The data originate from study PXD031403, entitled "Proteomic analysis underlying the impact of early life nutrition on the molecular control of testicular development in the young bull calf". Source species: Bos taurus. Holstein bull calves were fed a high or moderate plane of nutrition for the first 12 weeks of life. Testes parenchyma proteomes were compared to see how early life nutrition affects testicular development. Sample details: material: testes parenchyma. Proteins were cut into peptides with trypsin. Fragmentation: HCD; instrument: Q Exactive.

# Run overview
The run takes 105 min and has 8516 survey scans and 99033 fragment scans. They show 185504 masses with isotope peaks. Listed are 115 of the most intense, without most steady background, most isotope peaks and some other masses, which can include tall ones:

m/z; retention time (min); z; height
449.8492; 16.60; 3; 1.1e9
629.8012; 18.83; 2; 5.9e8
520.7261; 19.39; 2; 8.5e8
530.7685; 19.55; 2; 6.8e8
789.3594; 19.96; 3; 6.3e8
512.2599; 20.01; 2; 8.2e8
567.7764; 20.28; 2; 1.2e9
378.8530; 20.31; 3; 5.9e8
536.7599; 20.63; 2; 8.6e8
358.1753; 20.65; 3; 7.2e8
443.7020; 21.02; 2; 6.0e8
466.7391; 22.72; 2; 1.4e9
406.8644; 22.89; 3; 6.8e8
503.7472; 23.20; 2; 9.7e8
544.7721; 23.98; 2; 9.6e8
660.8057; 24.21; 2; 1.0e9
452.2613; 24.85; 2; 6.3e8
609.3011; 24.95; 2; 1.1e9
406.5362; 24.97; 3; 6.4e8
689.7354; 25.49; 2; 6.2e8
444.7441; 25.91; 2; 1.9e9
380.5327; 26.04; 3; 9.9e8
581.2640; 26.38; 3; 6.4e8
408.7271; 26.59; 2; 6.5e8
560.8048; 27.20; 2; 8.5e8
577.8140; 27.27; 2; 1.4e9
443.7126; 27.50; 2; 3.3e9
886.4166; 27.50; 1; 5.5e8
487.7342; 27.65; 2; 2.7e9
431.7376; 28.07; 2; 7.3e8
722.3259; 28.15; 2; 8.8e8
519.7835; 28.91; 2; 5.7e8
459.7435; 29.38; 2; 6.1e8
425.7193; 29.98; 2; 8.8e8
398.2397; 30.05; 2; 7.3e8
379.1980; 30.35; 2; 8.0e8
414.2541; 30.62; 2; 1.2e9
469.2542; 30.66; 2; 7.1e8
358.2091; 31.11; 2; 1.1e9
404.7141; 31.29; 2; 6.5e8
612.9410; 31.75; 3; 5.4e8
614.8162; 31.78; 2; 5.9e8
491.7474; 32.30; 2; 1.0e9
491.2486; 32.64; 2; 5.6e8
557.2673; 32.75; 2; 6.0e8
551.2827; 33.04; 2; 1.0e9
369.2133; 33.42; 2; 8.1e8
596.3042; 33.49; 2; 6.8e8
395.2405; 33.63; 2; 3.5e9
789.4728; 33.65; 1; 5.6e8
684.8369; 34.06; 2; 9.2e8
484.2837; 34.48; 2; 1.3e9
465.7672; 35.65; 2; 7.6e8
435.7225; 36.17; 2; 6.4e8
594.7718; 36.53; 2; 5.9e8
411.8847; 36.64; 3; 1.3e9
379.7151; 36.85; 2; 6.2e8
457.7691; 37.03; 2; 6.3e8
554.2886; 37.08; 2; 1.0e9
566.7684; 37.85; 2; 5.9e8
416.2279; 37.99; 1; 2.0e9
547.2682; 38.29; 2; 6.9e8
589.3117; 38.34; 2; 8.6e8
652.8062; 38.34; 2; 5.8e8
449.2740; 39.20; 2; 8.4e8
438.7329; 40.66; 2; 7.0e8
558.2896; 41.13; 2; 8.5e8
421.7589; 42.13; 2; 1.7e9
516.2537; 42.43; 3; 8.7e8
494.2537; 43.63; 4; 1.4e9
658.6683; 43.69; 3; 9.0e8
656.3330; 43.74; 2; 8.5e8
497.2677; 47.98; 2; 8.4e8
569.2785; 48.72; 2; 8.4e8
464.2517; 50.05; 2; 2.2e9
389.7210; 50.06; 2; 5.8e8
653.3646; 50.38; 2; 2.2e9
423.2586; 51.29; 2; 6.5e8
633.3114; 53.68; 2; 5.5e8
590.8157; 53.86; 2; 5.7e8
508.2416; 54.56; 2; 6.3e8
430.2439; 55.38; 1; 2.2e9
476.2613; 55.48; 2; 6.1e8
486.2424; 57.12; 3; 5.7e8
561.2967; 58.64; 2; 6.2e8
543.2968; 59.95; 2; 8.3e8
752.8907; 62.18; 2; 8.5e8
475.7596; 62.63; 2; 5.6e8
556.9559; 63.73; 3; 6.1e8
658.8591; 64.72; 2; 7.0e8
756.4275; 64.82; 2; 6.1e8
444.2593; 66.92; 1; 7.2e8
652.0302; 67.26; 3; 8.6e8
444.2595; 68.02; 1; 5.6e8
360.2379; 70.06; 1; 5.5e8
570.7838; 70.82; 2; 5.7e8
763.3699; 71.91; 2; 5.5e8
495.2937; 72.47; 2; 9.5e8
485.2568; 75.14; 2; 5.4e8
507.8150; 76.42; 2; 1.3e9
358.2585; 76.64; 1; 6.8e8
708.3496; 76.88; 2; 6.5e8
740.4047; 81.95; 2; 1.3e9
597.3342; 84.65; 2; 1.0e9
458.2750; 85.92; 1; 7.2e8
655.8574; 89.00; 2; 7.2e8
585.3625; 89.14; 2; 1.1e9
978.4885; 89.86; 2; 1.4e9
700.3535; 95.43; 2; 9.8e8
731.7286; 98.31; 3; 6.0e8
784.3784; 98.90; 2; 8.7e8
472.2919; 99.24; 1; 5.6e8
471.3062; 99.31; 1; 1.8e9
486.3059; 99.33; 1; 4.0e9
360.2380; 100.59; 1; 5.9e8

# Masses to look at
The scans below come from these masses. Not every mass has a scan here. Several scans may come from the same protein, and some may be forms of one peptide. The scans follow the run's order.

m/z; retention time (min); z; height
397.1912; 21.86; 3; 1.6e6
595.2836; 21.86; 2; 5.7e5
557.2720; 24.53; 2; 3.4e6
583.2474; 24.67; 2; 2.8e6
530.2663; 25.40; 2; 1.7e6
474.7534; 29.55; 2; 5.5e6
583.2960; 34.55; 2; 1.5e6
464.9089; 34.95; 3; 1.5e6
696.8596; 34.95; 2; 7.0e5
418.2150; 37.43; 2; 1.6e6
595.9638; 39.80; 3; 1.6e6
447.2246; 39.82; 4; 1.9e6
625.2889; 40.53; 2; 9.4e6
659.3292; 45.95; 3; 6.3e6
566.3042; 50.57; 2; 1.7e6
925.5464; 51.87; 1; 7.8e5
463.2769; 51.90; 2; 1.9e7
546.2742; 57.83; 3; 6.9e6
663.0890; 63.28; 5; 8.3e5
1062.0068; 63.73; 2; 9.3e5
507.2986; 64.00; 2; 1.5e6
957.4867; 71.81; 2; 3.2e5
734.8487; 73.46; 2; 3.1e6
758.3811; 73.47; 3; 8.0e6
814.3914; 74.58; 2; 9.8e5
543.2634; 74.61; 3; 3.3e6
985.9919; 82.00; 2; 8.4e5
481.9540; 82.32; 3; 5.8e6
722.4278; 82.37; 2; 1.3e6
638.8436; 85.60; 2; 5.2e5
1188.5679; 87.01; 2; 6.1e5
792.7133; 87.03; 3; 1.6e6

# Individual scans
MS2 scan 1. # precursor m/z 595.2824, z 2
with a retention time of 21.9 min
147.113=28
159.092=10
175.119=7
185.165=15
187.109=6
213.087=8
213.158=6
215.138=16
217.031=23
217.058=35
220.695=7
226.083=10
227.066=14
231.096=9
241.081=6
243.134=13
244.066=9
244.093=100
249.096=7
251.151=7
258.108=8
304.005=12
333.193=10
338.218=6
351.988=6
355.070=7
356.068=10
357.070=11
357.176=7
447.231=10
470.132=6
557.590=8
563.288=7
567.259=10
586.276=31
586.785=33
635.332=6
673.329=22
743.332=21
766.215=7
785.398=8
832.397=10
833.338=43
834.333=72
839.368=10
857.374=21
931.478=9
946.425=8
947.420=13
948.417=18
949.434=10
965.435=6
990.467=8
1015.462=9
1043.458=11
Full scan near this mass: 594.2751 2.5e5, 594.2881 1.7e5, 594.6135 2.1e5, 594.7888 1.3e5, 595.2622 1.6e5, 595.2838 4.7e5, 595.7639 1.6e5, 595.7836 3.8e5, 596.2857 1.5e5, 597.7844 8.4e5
Matches:
- EEVGRGDNWK, almost certain
From: Intercellular adhesion molecule 1 (ICAM1, Q95132)
Peak assignments: 586.276 = precursor-H2O^2; 147.113 = y1; 743.332 = b7; 857.374 = b8; 1043.458 = b9; 159.092 = imm W; 333.193 = y2; 832.397 = y7; 839.368 = b8-H2O; 447.231 = y3; 231.096 = a2; 1015.462 = a9; 931.478 = y8; 241.081 = b2-H2O

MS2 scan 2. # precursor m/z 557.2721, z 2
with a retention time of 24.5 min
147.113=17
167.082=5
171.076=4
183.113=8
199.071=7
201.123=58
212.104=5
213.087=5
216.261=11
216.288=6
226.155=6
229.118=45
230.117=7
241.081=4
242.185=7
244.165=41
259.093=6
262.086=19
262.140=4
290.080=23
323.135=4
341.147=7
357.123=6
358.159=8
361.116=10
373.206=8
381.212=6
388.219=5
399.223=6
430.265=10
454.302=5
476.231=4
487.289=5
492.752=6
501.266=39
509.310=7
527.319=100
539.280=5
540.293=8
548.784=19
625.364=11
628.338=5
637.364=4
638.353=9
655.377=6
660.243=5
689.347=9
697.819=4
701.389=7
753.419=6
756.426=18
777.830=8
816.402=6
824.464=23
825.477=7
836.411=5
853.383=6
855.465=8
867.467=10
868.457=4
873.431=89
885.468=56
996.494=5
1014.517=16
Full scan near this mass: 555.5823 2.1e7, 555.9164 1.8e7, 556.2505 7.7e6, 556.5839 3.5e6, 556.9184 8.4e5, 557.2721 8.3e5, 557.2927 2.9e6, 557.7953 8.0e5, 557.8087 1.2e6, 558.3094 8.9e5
Matches:
- C[+57.0215]EAQGNPIPK, almost certain
From: Intercellular adhesion molecule 1 (ICAM1, Q95132)
Peak assignments: 244.165 = y2; 290.080 = b2; 824.464 = y8; 262.086 = a2; 147.113 = y1; 625.364 = y6; 361.116 = b3; 226.155 = y2-H2O; 753.419 = y7; 454.302 = y4; 660.243 = b6

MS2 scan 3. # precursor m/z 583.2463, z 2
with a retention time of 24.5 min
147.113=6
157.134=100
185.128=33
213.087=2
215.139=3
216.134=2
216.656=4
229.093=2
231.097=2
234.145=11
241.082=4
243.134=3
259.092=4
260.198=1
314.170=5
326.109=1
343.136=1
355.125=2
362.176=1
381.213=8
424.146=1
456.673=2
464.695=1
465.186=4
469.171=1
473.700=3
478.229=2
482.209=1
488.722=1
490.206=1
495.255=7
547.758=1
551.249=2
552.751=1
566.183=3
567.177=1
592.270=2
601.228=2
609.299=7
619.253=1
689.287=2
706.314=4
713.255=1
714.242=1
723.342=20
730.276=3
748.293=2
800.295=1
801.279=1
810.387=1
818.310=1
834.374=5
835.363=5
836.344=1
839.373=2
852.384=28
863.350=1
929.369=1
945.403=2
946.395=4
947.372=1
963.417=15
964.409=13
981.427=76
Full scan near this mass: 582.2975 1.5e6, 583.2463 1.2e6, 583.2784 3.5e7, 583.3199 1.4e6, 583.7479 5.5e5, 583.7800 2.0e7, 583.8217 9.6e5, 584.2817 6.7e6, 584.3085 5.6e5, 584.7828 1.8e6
Matches:
- [+42.0106]-M[+15.9949]HFEAEESK, highly likely
From: Tumor necrosis factor alpha-induced protein 8 (TNFAIP8, A4IF78)
Peak assignments: 234.145 = y2; 147.113 = y1; 551.249 = precursor-CH4SO^2; 216.134 = y2-H2O; 839.373 = y7; 488.722 = y8^2
Likely also present: AIEENNNFSK/2 at m/z 583.28, with 185.128 = b2; 314.170 = b3; 381.213 = y3; 495.255 = y4; 609.299 = y5; 723.342 = y6; 852.384 = y7; 981.427 = y8

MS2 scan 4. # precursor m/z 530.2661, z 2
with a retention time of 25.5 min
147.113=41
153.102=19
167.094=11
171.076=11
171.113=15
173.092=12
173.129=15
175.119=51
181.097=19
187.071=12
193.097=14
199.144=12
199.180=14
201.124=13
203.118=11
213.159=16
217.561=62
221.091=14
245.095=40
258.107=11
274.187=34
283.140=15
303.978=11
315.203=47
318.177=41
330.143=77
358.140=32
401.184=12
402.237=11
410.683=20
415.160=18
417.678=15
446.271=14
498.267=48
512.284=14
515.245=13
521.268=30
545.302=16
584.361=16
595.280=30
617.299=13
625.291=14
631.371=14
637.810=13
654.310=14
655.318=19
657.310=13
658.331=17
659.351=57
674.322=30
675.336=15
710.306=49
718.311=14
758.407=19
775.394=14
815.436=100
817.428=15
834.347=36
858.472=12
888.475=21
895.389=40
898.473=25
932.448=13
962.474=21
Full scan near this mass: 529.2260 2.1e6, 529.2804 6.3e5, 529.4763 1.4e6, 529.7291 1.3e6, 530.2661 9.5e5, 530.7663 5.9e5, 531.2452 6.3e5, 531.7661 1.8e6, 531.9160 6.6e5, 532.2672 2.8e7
Matches:
- PM[+15.9949]GVNAAEVR, highly likely
From: Trans-1,2-dihydrobenzene-1,2-diol dehydrogenase (DHDH, Q148L6)
Peak assignments: 815.436 = y8; 659.351 = y6; 175.119 = y1; 498.267 = precursor-CH4SO^2; 245.095 = b2; 274.187 = y2; 521.268 = precursor-H2O^2; 898.473 = y9-CH4SO; 962.474 = y9; 758.407 = y7; 181.097 = b2-CH4SO; 545.302 = y5; 657.310 = b7; 401.184 = b4

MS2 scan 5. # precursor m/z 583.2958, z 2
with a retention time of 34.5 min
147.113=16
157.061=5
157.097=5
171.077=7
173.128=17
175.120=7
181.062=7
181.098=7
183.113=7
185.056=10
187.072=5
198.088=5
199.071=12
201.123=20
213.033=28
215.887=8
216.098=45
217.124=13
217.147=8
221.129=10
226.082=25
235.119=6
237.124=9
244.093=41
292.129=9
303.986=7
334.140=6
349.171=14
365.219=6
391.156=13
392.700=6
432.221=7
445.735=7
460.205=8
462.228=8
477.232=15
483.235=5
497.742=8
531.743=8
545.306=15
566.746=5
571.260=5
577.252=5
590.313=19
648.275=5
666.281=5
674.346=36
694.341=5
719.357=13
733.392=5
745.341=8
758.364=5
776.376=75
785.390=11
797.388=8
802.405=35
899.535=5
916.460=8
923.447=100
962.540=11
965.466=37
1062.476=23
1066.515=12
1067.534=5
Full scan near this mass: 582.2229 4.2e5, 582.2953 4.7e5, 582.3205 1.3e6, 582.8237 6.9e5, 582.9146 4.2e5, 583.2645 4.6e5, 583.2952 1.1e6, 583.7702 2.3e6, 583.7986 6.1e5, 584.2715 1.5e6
Matches:
- VTYQELQER, almost certain
From: Epiplakin 1 (EPPK1, A0A3Q1LMV9)
Peak assignments: 965.466 = y7; 674.346 = y5; 802.405 = y6; 201.123 = b2; 173.128 = a2; 545.306 = y4; 1066.515 = y8; 785.390 = y6-NH3; 432.221 = y3; 175.120 = y1; 183.113 = b2-H2O; 392.700 = y6-H2O^2; 483.235 = y7^2
Likely also present: NEFGEIQSDK/2 at m/z 583.77, with 147.113 = y1; 244.093 = b2; 349.171 = y3; 477.232 = y4; 590.313 = y5; 719.357 = y6; 776.376 = y7; 923.447 = y8

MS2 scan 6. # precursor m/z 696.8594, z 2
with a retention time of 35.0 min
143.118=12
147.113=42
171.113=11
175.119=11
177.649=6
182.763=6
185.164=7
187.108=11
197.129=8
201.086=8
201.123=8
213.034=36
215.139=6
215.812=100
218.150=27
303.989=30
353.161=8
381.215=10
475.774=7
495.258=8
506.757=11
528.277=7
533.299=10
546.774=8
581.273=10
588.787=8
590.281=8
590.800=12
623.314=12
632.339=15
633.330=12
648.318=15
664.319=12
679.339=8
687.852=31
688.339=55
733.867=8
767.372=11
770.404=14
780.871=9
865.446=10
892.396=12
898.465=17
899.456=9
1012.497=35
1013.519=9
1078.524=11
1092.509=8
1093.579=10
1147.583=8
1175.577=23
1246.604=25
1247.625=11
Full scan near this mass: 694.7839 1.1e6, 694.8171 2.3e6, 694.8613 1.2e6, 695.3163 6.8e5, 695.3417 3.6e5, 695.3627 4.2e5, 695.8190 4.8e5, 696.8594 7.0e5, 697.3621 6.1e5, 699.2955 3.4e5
Matches:
- ERIEIEQNYAK, almost certain
From: Formin-binding protein 1-like (FNBP1L, A0A3Q1MAC0)
Peak assignments: 688.339 = precursor-NH3^2; 147.113 = y1; 1012.497 = b8; 687.852 = precursor-H2O^2; 218.150 = y2; 1246.604 = b10; 1175.577 = b9; 898.465 = b7; 632.339 = y10^2; 770.404 = b6; 623.314 = y5; 506.757 = b8^2; 865.446 = y7; 381.215 = y3; 1147.583 = a9; 201.123 = y2-NH3; 495.258 = y4; 528.277 = b4

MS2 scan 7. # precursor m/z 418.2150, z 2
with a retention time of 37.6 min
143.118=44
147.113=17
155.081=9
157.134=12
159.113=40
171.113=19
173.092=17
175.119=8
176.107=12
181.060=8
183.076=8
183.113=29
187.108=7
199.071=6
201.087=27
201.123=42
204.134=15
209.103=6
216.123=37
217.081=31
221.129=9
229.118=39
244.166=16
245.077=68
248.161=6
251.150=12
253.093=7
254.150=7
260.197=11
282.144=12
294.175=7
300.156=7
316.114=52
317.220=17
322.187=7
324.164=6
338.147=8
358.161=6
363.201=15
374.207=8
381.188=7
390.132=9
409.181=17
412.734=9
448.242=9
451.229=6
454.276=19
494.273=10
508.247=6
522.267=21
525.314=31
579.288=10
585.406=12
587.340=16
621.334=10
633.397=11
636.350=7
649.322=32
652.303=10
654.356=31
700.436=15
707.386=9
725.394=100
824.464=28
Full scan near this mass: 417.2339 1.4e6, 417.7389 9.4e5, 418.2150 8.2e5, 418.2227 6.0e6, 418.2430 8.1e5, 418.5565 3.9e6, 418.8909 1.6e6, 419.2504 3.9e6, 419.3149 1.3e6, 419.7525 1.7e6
Matches: none found

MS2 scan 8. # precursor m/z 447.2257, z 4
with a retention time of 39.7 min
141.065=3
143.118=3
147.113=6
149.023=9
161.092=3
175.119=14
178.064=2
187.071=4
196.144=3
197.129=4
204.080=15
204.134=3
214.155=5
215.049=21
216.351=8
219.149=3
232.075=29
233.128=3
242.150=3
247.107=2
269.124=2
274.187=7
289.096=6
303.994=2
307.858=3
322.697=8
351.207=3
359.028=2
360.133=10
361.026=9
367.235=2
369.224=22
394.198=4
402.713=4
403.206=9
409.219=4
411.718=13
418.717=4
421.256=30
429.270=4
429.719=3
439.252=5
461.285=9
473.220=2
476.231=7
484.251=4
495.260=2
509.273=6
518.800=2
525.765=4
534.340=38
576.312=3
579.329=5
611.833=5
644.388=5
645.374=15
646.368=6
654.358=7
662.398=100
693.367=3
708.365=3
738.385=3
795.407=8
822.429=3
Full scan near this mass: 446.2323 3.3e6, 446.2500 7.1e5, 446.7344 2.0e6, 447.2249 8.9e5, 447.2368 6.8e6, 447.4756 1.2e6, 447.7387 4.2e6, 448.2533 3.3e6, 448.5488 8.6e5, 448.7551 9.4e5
Matches:
- TSDPYADDPIRHSALK, highly likely
From: Sulfite oxidase, mitochondrial (SUOX, Q3MHX0)
Peak assignments: 461.285 = y8^2; 147.113 = y1; 611.833 = y11^2; 693.367 = y12^2; 576.312 = y10^2; 161.092 = a2; 307.858 = y8^3; 518.800 = y9^2

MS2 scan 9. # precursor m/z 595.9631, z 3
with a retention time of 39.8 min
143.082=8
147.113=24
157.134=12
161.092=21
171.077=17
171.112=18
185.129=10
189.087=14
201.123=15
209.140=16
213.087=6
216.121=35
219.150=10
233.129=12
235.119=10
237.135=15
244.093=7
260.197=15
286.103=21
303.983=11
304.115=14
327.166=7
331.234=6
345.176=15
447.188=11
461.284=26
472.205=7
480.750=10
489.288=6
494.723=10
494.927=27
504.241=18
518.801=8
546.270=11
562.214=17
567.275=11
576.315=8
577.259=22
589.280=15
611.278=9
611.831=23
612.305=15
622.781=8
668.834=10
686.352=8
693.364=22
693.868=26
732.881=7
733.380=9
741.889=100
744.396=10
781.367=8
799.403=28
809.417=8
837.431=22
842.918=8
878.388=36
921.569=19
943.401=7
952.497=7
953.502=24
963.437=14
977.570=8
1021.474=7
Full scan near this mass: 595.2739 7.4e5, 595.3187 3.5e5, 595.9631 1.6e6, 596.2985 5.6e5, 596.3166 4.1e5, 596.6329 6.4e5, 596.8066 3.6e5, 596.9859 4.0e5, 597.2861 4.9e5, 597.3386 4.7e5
The same neutral mass as scan 8, at another charge and at about the same time. Shared peaks include that scan's y1, y8^2, y9^2, y10^2, y11^2 and y12^2.
Matches:
- TSDPYADDPIRHSALK, almost certain
From: Sulfite oxidase, mitochondrial (SUOX, Q3MHX0)
Peak assignments: 741.889 = y13^2; 799.403 = y14^2; 494.927 = y13^3; 461.284 = y8^2; 693.868 = y12^2 13C; 147.113 = y1; 611.831 = y11^2; 693.364 = y12^2; 286.103 = b3-H2O; 161.092 = a2; 921.569 = y8; 562.214 = int. PYADD; 171.077 = b2-H2O; 260.197 = y2; 201.123 = y4-NH3^2; 304.115 = b3; 189.087 = b2; 157.134 = int. AL-CO; 447.188 = int. DPYA; 185.129 = int. AL; 733.380 = y13-NH3^2; 518.801 = y9^2; 842.918 = y15^2; 576.315 = y10^2; 732.881 = y13-H2O^2; 331.234 = y3; 213.087 = int. DP

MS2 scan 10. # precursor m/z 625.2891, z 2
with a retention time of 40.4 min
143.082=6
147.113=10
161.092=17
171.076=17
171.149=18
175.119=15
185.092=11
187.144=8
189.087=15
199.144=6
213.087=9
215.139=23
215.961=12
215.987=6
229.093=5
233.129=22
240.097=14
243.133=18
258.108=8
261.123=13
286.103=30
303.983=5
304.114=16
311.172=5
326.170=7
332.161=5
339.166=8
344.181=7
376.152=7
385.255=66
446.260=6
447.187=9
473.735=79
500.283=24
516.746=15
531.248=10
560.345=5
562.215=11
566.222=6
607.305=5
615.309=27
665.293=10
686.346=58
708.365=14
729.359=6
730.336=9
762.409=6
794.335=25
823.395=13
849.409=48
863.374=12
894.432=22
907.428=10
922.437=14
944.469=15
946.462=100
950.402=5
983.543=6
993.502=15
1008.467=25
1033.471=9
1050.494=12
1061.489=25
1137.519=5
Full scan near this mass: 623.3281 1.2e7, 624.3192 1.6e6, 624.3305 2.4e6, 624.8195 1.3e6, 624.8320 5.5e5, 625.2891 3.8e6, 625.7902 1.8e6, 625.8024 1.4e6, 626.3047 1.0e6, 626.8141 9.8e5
Relative to scan 9, the neutral mass is about 536.30 Da lighter. The peaks in common include scan 9's b2 and b3. Moved by the same mass, divided by the ion's charge: scan 9's y8 to 385.255 (y3 here), y13^2 to 473.735 (y8^2 here), y14^2 to 531.248 (y9^2 here).
Matches:
- TSDPYADDPIR, almost certain
From: Sulfite oxidase, mitochondrial (SUOX, Q3MHX0)
Peak assignments: 946.462 = y8; 473.735 = y8^2; 385.255 = y3; 686.346 = y6; 849.409 = y7; 286.103 = b3-H2O; 615.309 = y5; 1061.489 = y9; 500.283 = y4; 233.129 = int. PY-CO; 171.076 = b2-H2O; 161.092 = a2; 304.114 = b3; 189.087 = b2; 175.119 = y1; 261.123 = int. PY; 562.215 = int. PYADD; 185.092 = int. DP-CO; 531.248 = y9^2; 447.187 = int. DPYA; 213.087 = int. DP; 326.170 = int. DPI; 376.152 = int. DPY; 332.161 = int. PYA

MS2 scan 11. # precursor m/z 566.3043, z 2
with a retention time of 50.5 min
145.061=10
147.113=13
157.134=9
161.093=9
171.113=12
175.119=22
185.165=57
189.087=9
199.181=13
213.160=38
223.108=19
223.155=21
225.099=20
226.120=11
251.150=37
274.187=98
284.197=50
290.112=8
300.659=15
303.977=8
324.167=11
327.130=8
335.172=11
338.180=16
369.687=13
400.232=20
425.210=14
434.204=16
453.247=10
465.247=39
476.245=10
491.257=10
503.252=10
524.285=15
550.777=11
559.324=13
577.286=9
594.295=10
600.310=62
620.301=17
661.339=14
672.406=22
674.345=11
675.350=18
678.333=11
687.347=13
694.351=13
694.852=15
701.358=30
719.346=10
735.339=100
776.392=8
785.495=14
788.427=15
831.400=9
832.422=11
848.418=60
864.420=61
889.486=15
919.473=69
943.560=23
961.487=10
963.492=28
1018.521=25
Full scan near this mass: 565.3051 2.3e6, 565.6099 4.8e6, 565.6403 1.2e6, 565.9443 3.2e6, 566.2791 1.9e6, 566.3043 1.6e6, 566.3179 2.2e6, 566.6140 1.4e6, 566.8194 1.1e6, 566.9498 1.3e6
Matches:
- LGLLDEQTSR, almost certain
From: Epiplakin 1 (EPPK1, A0A3Q1LMV9)
Peak assignments: 848.418 = y7; 284.197 = b3; 1018.521 = y9; 175.119 = y1; 620.301 = y5; 171.113 = b2; 961.487 = y8; 491.257 = y4
Likely also present: GSYSLSHVYTPNDVR/3 at m/z 565.61, with 145.061 = b2; 274.187 = y2; 600.310 = y5; 701.358 = y6; 831.400 = b8; 864.420 = y7; 963.492 = y8

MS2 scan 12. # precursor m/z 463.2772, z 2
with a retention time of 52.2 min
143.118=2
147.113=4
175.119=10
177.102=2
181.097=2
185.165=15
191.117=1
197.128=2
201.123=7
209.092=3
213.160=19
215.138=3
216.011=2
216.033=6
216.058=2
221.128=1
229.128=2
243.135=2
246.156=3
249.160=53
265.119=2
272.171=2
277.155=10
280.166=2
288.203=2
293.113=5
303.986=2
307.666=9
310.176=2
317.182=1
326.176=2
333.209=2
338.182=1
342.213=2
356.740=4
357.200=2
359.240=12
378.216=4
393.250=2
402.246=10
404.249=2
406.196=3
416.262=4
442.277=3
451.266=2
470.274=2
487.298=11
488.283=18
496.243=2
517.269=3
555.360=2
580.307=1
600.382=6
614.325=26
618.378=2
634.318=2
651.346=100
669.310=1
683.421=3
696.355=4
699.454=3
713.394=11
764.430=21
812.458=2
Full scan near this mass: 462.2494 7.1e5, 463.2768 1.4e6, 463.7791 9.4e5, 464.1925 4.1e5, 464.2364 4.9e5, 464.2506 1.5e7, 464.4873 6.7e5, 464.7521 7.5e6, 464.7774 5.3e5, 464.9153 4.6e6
Matches:
- LVVPDVGAR, almost certain
From: Epiplakin 1 (EPPK1, A0A3Q1LMV9)
Peak assignments: 614.325 = y6; 213.160 = b2; 185.165 = a2; 713.394 = y7; 402.246 = y4; 175.119 = y1; 307.666 = y6^2; 517.269 = y5; 246.156 = y2; 229.128 = y2-NH3; 357.200 = y7^2; 812.458 = y8
Likely also present: YLYEIAR/2 at m/z 464.25, with 277.155 = b2; 359.240 = y3; 488.283 = y4; 651.346 = y5; 764.430 = y6

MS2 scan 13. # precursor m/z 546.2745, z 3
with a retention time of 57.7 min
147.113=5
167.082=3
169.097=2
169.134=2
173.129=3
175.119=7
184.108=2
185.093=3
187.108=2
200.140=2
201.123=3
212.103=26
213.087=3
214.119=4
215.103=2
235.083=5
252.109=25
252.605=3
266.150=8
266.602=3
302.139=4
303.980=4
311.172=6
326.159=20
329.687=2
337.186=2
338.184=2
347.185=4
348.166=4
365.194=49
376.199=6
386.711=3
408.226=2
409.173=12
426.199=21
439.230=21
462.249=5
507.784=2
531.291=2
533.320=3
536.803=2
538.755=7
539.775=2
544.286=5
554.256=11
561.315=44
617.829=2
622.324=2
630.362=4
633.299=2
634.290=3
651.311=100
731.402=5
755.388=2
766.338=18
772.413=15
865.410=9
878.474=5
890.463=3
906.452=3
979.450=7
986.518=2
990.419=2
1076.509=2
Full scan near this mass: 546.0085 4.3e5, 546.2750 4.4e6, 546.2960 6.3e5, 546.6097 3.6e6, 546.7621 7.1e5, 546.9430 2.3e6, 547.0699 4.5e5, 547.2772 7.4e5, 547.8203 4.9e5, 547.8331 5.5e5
Matches:
- NHLPVPNVDPDTYR, almost certain
From: Sulfite oxidase, mitochondrial (SUOX, Q3MHX0)
Peak assignments: 651.311 = y5; 365.194 = b3; 561.315 = b5; 212.103 = int. PN; 252.109 = b2; 439.230 = y3; 426.199 = int. PNVD; 326.159 = y5^2; 766.338 = y6; 772.413 = b7; 554.256 = y4; 865.410 = y7; 538.755 = y9^2; 979.450 = y8; 175.119 = y1; 311.172 = int. VPN; 462.249 = b4; 544.286 = b5-NH3; 235.083 = b2-NH3; 348.166 = b3-NH3; 347.185 = b3-H2O; 386.711 = b7^2; 533.320 = a5; 213.087 = int. DP; 634.290 = y5-NH3; 185.093 = int. DP-CO; 184.108 = int. PN-CO; 329.687 = b6^2; 408.226 = int. PVPN; 187.108 = int. VD-CO; 338.184 = y2; 1076.509 = y9; 622.324 = int. PVPNVD; 215.103 = int. VD; 633.299 = y5-H2O; 755.388 = b7-NH3
Likely also present: VNFTVDQIR/2 at m/z 546.30, with 214.119 = b2; 531.291 = y4; 630.362 = y5; 731.402 = y6; 878.474 = y7

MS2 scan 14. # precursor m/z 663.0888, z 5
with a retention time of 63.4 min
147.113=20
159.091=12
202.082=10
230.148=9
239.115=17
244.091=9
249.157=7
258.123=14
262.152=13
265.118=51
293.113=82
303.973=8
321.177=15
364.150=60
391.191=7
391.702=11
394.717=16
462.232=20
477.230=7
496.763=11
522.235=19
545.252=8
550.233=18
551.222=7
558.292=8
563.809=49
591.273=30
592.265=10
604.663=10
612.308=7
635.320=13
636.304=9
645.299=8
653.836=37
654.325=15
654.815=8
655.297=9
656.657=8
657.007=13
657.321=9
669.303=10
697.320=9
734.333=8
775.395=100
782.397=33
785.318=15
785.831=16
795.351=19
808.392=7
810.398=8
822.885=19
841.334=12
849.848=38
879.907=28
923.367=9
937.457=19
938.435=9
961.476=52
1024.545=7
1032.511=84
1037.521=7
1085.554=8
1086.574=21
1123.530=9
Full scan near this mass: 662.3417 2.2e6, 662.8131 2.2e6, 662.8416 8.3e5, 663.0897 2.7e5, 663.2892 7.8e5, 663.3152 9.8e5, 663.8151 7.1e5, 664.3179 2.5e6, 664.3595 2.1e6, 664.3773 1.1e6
Matches:
- GPPQQHGHHSEFDDEFEDDDPLPAIGHC[+57.0215]K, highly likely
From: Formin-binding protein 1-like (FNBP1L, A0A3Q1MAC0)
Peak assignments: 849.848 = b15^2; 782.397 = y7; 147.113 = y1; 785.318 = b14^2; 841.334 = b15-NH3^2; 391.702 = y7^2; 496.763 = y9^2; 669.303 = y12^2; 923.367 = b16^2; 645.299 = b6

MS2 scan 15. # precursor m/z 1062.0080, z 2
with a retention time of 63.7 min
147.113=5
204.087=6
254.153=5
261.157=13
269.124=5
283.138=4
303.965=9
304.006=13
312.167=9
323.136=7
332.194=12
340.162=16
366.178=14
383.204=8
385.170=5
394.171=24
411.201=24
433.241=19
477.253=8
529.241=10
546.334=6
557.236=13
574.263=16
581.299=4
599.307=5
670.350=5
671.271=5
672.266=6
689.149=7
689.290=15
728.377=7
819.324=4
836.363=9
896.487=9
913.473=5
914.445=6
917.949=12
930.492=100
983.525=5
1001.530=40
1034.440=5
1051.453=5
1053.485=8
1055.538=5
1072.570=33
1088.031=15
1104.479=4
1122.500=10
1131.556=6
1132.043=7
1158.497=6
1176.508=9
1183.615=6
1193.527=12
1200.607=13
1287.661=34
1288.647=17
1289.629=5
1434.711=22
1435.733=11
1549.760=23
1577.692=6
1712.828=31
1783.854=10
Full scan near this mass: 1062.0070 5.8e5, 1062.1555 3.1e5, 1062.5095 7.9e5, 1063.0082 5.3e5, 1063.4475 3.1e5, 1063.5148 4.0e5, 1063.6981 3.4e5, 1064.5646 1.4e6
Matches:
- GPNAAYDFSQAAPTGELTANK, almost certain
From: MAGE family member D1 (MAGED1, A0ABI0NRF0)
Peak assignments: 930.492 = y9; 1001.530 = y10; 1287.661 = y13; 1072.570 = y11; 1712.828 = y16; 394.171 = b5-NH3; 411.201 = b5; 1549.760 = y15; 1434.711 = y14; 433.241 = y4; 340.162 = b4; 574.263 = b6; 689.290 = b7; 261.157 = y2; 557.236 = b6-NH3; 1193.527 = b12; 332.194 = y3; 1122.500 = b11; 1783.854 = y17; 1176.508 = b12-NH3; 836.363 = b8; 312.167 = a4; 383.204 = a5; 1053.485 = precursor-NH3^2; 323.136 = b4-NH3; 1577.692 = b16; 672.266 = b7-NH3; 546.334 = y5; 1183.615 = y12-NH3; 1051.453 = b10; 1034.440 = b10-NH3; 599.307 = int. PTGELT; 913.473 = y9-NH3; 147.113 = y1; 269.124 = b3; 1055.538 = y11-NH3; 385.170 = int. PTGE; 983.525 = y10-H2O; 671.271 = b7-H2O; 1104.479 = b11-H2O; 283.138 = int. PNA; 819.324 = b8-NH3

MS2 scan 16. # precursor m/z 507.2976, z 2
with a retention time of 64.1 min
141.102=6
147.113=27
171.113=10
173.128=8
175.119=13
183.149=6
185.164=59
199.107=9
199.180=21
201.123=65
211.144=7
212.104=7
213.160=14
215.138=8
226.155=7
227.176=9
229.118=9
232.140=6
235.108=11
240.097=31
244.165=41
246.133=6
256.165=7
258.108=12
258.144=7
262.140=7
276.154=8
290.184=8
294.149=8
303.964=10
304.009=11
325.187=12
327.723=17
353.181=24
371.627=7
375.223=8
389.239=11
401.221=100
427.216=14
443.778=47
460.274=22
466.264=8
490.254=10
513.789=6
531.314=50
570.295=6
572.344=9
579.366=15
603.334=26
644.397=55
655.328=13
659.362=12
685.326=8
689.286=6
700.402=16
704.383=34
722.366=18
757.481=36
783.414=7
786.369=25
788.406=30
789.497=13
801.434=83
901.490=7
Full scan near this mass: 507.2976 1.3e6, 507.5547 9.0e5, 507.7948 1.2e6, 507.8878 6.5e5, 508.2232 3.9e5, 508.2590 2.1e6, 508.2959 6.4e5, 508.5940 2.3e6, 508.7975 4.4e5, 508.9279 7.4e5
Matches:
- LVPTLDLDK, almost certain
From: Ubiquitin-like modifier-activating enzyme ATG7 (ATG7, A0AAA9T663)
Peak assignments: 401.221 = y7^2; 801.434 = y7; 185.164 = a2; 704.383 = y6; 147.113 = y1; 603.334 = y5; 427.216 = int. PTLD; 213.160 = b2; 655.328 = int. PTLDLD; 490.254 = y4; 375.223 = y3; 262.140 = y2

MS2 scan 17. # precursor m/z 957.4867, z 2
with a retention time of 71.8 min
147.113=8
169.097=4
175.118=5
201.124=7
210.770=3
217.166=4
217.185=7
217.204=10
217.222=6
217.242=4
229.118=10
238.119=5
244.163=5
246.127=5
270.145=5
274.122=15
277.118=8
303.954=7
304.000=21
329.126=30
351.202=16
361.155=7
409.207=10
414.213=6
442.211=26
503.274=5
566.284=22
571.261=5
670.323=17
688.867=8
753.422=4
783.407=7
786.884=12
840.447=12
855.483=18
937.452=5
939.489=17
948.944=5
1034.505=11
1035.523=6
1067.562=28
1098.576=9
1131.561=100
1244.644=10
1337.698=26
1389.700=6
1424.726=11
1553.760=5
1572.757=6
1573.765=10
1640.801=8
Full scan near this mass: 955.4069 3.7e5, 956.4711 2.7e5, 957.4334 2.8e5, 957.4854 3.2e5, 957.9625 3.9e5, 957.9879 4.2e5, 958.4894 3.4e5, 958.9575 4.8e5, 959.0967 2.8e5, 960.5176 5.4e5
Matches:
- EVIPAC[+57.0215]LPPPNYM[+15.9949]VAAR, highly likely
From: Plasminogen (PLG, P06868)
Peak assignments: 1131.561 = y10; 329.126 = int. PAC[+57.0215]; 1067.562 = y10-CH4SO; 442.211 = int. IPAC[+57.0215]; 566.284 = y10^2; 670.323 = b6; 786.884 = y14^2; 1034.505 = y9; 1244.644 = y11; 1573.765 = y14 13C; 229.118 = b2; 201.124 = a2; 783.407 = b7; 1572.757 = y14; 175.118 = y1; 937.452 = y8

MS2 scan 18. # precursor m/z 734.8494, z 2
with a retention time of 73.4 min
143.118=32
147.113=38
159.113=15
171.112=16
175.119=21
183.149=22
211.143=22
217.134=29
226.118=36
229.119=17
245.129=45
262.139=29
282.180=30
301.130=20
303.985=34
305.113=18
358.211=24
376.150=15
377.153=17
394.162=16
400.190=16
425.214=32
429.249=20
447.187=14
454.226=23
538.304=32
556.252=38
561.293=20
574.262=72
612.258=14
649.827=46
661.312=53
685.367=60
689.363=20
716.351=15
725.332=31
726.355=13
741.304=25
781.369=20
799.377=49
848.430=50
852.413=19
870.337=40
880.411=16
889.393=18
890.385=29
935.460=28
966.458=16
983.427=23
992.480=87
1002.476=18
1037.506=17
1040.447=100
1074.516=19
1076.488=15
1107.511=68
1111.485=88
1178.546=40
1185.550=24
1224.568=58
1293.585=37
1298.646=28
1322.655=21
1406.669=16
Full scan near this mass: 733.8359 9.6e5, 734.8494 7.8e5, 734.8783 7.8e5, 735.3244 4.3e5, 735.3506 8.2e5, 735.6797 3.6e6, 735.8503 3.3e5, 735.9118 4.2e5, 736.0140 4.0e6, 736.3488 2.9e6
Matches:
- FPLAGLEENYC[+57.0215]R, almost certain
From: Plasminogen (PLG, P06868)
Peak assignments: 1040.447 = y8; 1111.485 = y9; 1224.568 = y10; 661.312 = y11^2; 245.129 = b2; 870.337 = y6; 556.252 = y9^2; 282.180 = int. PLA; 217.134 = a2; 741.304 = y5; 358.211 = b3; 983.427 = y7; 175.119 = y1; 429.249 = b4; 612.258 = y4
Likely also present: YHTTAPQLDADGSYFLYSR/3 at m/z 735.68, with 301.130 = b2; 425.214 = y3; 574.262 = b5; 685.367 = y5; 799.377 = b7; 848.430 = y6; 935.460 = y7; 992.480 = y8; 1107.511 = y9; 1178.546 = y10; 1293.585 = y11; 1406.669 = y12

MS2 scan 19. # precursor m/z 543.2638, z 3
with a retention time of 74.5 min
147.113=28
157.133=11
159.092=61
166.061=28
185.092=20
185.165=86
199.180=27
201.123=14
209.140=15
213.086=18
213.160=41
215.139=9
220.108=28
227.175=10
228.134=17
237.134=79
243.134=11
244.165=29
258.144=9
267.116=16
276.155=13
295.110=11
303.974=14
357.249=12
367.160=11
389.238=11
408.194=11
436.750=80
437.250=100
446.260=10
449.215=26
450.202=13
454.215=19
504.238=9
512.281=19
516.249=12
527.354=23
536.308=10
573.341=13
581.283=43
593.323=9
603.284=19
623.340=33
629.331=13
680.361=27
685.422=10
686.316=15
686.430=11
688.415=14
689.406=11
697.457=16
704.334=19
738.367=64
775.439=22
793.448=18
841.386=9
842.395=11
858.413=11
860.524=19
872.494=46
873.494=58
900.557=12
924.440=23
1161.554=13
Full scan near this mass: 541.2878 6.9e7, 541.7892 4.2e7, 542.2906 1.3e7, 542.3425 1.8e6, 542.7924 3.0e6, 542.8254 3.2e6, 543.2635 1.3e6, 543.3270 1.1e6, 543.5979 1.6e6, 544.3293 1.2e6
Matches:
- VHPDPGTWDSFLEK, almost certain
From: Sulfotransferase 1A1 (SULT1A1, P50227)
Peak assignments: 237.134 = b2; 738.367 = y6; 159.092 = imm W; 581.283 = y10-H2O^2; 623.340 = y5; 147.113 = y1; 449.215 = b4; 924.440 = y7; 454.215 = y7-NH3^2; 704.334 = b7; 603.284 = b6; 209.140 = a2; 1161.554 = y10-H2O; 276.155 = y2; 367.160 = int. PDPG; 389.238 = y3; 536.308 = y4; 258.144 = y2-H2O

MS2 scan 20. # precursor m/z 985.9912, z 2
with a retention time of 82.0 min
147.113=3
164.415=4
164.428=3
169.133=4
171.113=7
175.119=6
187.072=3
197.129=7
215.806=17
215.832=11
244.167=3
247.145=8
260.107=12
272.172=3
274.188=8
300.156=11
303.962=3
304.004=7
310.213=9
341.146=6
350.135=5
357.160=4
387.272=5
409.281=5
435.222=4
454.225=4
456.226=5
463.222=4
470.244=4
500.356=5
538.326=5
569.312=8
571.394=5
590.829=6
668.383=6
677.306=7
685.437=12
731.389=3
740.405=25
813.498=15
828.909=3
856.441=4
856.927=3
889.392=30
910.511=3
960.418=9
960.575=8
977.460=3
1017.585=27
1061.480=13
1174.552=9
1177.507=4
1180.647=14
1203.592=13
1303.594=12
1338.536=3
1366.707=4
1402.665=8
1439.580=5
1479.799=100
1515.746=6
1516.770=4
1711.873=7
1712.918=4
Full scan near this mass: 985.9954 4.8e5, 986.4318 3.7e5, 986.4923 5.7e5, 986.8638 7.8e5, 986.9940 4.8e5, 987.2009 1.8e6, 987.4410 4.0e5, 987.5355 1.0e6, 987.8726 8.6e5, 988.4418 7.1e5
Matches:
- VC[+57.0215]PVLVELTAPDSNDDVK, almost certain
From: Protein phosphatase 4 regulatory subunit 1 (PPP4R1, A0AAA9T691)
Peak assignments: 889.392 = y8; 1061.480 = y10; 1303.594 = y12; 260.107 = b2; 1174.552 = y11; 960.418 = y9; 310.213 = int. PVL; 569.312 = b5; 1402.665 = y13; 677.306 = y6; 1711.873 = y16; 668.383 = b6; 1515.746 = y14; 409.281 = int. PVLV; 456.226 = b4; 538.326 = int. PVLVE; 856.441 = y16^2; 357.160 = b3; 470.244 = int. C[+57.0215]PVL; 910.511 = b8; 147.113 = y1; 977.460 = precursor-NH3^2

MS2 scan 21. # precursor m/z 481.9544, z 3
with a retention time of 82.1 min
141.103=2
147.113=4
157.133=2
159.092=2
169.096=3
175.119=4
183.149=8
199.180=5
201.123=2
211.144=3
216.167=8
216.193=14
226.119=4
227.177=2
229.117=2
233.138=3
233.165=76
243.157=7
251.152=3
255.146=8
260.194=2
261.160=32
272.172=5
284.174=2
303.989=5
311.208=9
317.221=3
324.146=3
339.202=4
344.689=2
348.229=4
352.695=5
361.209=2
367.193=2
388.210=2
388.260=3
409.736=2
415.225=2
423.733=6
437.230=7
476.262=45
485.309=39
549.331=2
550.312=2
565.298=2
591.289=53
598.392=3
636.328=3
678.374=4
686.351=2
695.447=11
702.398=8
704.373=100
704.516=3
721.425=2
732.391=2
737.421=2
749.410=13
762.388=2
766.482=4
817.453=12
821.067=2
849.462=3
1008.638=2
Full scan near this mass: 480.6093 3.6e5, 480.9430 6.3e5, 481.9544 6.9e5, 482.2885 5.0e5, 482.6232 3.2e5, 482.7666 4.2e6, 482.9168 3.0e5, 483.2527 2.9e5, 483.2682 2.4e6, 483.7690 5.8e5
Matches:
- LWHLQAPLPAGIK, almost certain
From: Sulfite oxidase, mitochondrial (SUOX, Q3MHX0)
Peak assignments: 485.309 = y5; 749.410 = b6; 695.447 = y7; 437.230 = b3; 243.157 = y5^2; 423.733 = b7^2; 272.172 = a2; 147.113 = y1; 766.482 = y8; 339.202 = int. LPAG; 678.374 = b5; 348.229 = y7^2; 226.119 = int. PAG; 317.221 = y3; 388.260 = y4; 598.392 = y6; 550.312 = b4; 415.225 = b7-NH3^2; 159.092 = imm W; 732.391 = b6-NH3; 260.194 = y2

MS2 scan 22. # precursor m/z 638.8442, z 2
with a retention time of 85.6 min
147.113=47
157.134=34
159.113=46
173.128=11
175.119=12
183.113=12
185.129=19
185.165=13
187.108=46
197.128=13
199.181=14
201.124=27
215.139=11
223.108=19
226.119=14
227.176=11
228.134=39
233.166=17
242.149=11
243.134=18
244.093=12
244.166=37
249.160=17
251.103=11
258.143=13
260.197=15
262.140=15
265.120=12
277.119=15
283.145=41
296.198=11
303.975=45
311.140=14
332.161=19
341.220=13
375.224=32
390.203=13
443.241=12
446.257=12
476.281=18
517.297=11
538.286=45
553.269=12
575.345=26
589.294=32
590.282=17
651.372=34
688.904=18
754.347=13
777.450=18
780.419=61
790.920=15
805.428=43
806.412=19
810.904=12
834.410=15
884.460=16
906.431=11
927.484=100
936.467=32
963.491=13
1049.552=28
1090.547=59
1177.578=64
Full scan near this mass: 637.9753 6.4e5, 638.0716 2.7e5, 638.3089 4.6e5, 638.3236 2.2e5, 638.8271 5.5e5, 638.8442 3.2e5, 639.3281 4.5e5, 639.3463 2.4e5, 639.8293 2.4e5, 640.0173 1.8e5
Matches:
- LNLMTEVSELK, almost certain
From: a variant or close relative of PPFIA binding protein 1 (PPFIBP1, A0A3Q1LXE1)
Peak assignments: 147.113 = y1; 805.428 = y7; 228.134 = b2; 936.467 = y8; 1049.552 = y9; 575.345 = y5; 260.197 = y2; 341.220 = b3
Likely also present: VSYFEIYLDK/2 at m/z 638.83, with 187.108 = b2; 262.140 = y2; 375.224 = y3; 538.286 = y4; 651.372 = y5; 927.484 = y7; 1090.547 = y8; 1177.578 = y9

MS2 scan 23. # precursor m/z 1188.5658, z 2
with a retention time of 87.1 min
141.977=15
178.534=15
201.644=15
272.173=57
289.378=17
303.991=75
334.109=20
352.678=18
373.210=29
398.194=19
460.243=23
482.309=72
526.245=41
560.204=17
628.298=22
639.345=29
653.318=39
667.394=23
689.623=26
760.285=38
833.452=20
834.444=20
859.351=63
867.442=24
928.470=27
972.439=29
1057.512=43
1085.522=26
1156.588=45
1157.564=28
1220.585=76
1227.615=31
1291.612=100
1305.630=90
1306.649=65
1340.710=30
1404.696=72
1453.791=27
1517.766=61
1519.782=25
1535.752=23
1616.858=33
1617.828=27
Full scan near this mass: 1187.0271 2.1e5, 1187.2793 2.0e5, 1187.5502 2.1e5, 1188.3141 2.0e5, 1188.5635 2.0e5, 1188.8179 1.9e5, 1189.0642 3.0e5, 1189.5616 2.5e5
Matches:
- AM[+15.9949]DPEAEVLLAYEM[+15.9949]NGQPLPR, almost certain
From: Sulfite oxidase, mitochondrial (SUOX, Q3MHX0)
Peak assignments: 1291.612 = y11; 1220.585 = y10; 1404.696 = y12; 482.309 = y4; 859.351 = b8; 1517.766 = y13; 272.173 = y2; 1057.512 = y9; 760.285 = b7; 1616.858 = y14; 1227.615 = y11-CH4SO; 972.439 = b9; 928.470 = y8; 1453.791 = y13-CH4SO; 1085.522 = b10; 667.394 = y6; 334.109 = b3; 560.204 = b5

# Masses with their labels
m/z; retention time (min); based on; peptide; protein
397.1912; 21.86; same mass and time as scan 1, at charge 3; EEVGRGDNWK; ICAM1
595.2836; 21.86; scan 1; EEVGRGDNWK; ICAM1
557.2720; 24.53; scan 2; C[+57.0215]EAQGNPIPK; ICAM1
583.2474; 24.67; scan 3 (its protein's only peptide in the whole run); [+42.0106]-M[+15.9949]HFEAEESK; TNFAIP8 (rests on one peptide)
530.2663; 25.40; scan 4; PM[+15.9949]GVNAAEVR; DHDH
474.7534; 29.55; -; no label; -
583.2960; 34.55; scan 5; VTYQELQER; EPPK1
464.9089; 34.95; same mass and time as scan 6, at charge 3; ERIEIEQNYAK; FNBP1L
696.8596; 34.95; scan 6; ERIEIEQNYAK; FNBP1L
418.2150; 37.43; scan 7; no label; -
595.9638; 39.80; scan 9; TSDPYADDPIRHSALK; SUOX
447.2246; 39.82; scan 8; TSDPYADDPIRHSALK; SUOX
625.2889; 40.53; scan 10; TSDPYADDPIR; SUOX
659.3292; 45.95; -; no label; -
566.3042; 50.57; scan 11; LGLLDEQTSR; EPPK1
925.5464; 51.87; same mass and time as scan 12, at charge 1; LVVPDVGAR; EPPK1
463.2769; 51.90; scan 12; LVVPDVGAR; EPPK1
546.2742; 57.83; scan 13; NHLPVPNVDPDTYR; SUOX
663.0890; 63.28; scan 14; GPPQQHGHHSEFDDEFEDDDPLPAIGHC[+57.0215]K; FNBP1L
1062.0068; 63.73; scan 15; GPNAAYDFSQAAPTGELTANK; MAGED1
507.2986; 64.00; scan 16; LVPTLDLDK; ATG7
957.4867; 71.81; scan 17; EVIPAC[+57.0215]LPPPNYM[+15.9949]VAAR; PLG
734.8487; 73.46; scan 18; FPLAGLEENYC[+57.0215]R; PLG
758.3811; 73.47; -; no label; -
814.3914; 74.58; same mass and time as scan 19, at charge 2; VHPDPGTWDSFLEK; SULT1A1
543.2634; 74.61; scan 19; VHPDPGTWDSFLEK; SULT1A1
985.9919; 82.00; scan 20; VC[+57.0215]PVLVELTAPDSNDDVK; PPP4R1
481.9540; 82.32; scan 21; LWHLQAPLPAGIK; SUOX
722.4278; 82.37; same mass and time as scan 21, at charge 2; LWHLQAPLPAGIK; SUOX
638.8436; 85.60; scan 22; LNLMTEVSELK; a variant or close relative of PPFIBP1
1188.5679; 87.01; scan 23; AM[+15.9949]DPEAEVLLAYEM[+15.9949]NGQPLPR; SUOX
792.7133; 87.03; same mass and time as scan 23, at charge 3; AM[+15.9949]DPEAEVLLAYEM[+15.9949]NGQPLPR; SUOX

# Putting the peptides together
- Scans 1 and 2: 2 peptides of Intercellular adhesion molecule 1 (ICAM1, Q95132). These scans cover residues 67-76 and 417-426 of its 535 residues.
- Scans 5, 11 and 12: 3 peptides of Epiplakin 1 (EPPK1, A0A3Q1LMV9). These scans cover residues 265-273, 1381-1390 and 2061-2069 of its 3449 residues.
- Scans 6 and 14: 2 peptides of Formin-binding protein 1-like (FNBP1L, A0A3Q1MAC0). These scans cover residues 34-44 and 516-544 of its 605 residues.
- Scans 8, 9, 10, 13, 21 and 23: 5 peptides of Sulfite oxidase, mitochondrial (SUOX, Q3MHX0). These scans cover residues 174-189, 220-233, 341-361 and 492-504 of its 547 residues.
- Scans 17 and 18: 2 peptides of Plasminogen (PLG, P06868). These scans cover residues 149-160 and 682-698 of its 812 residues.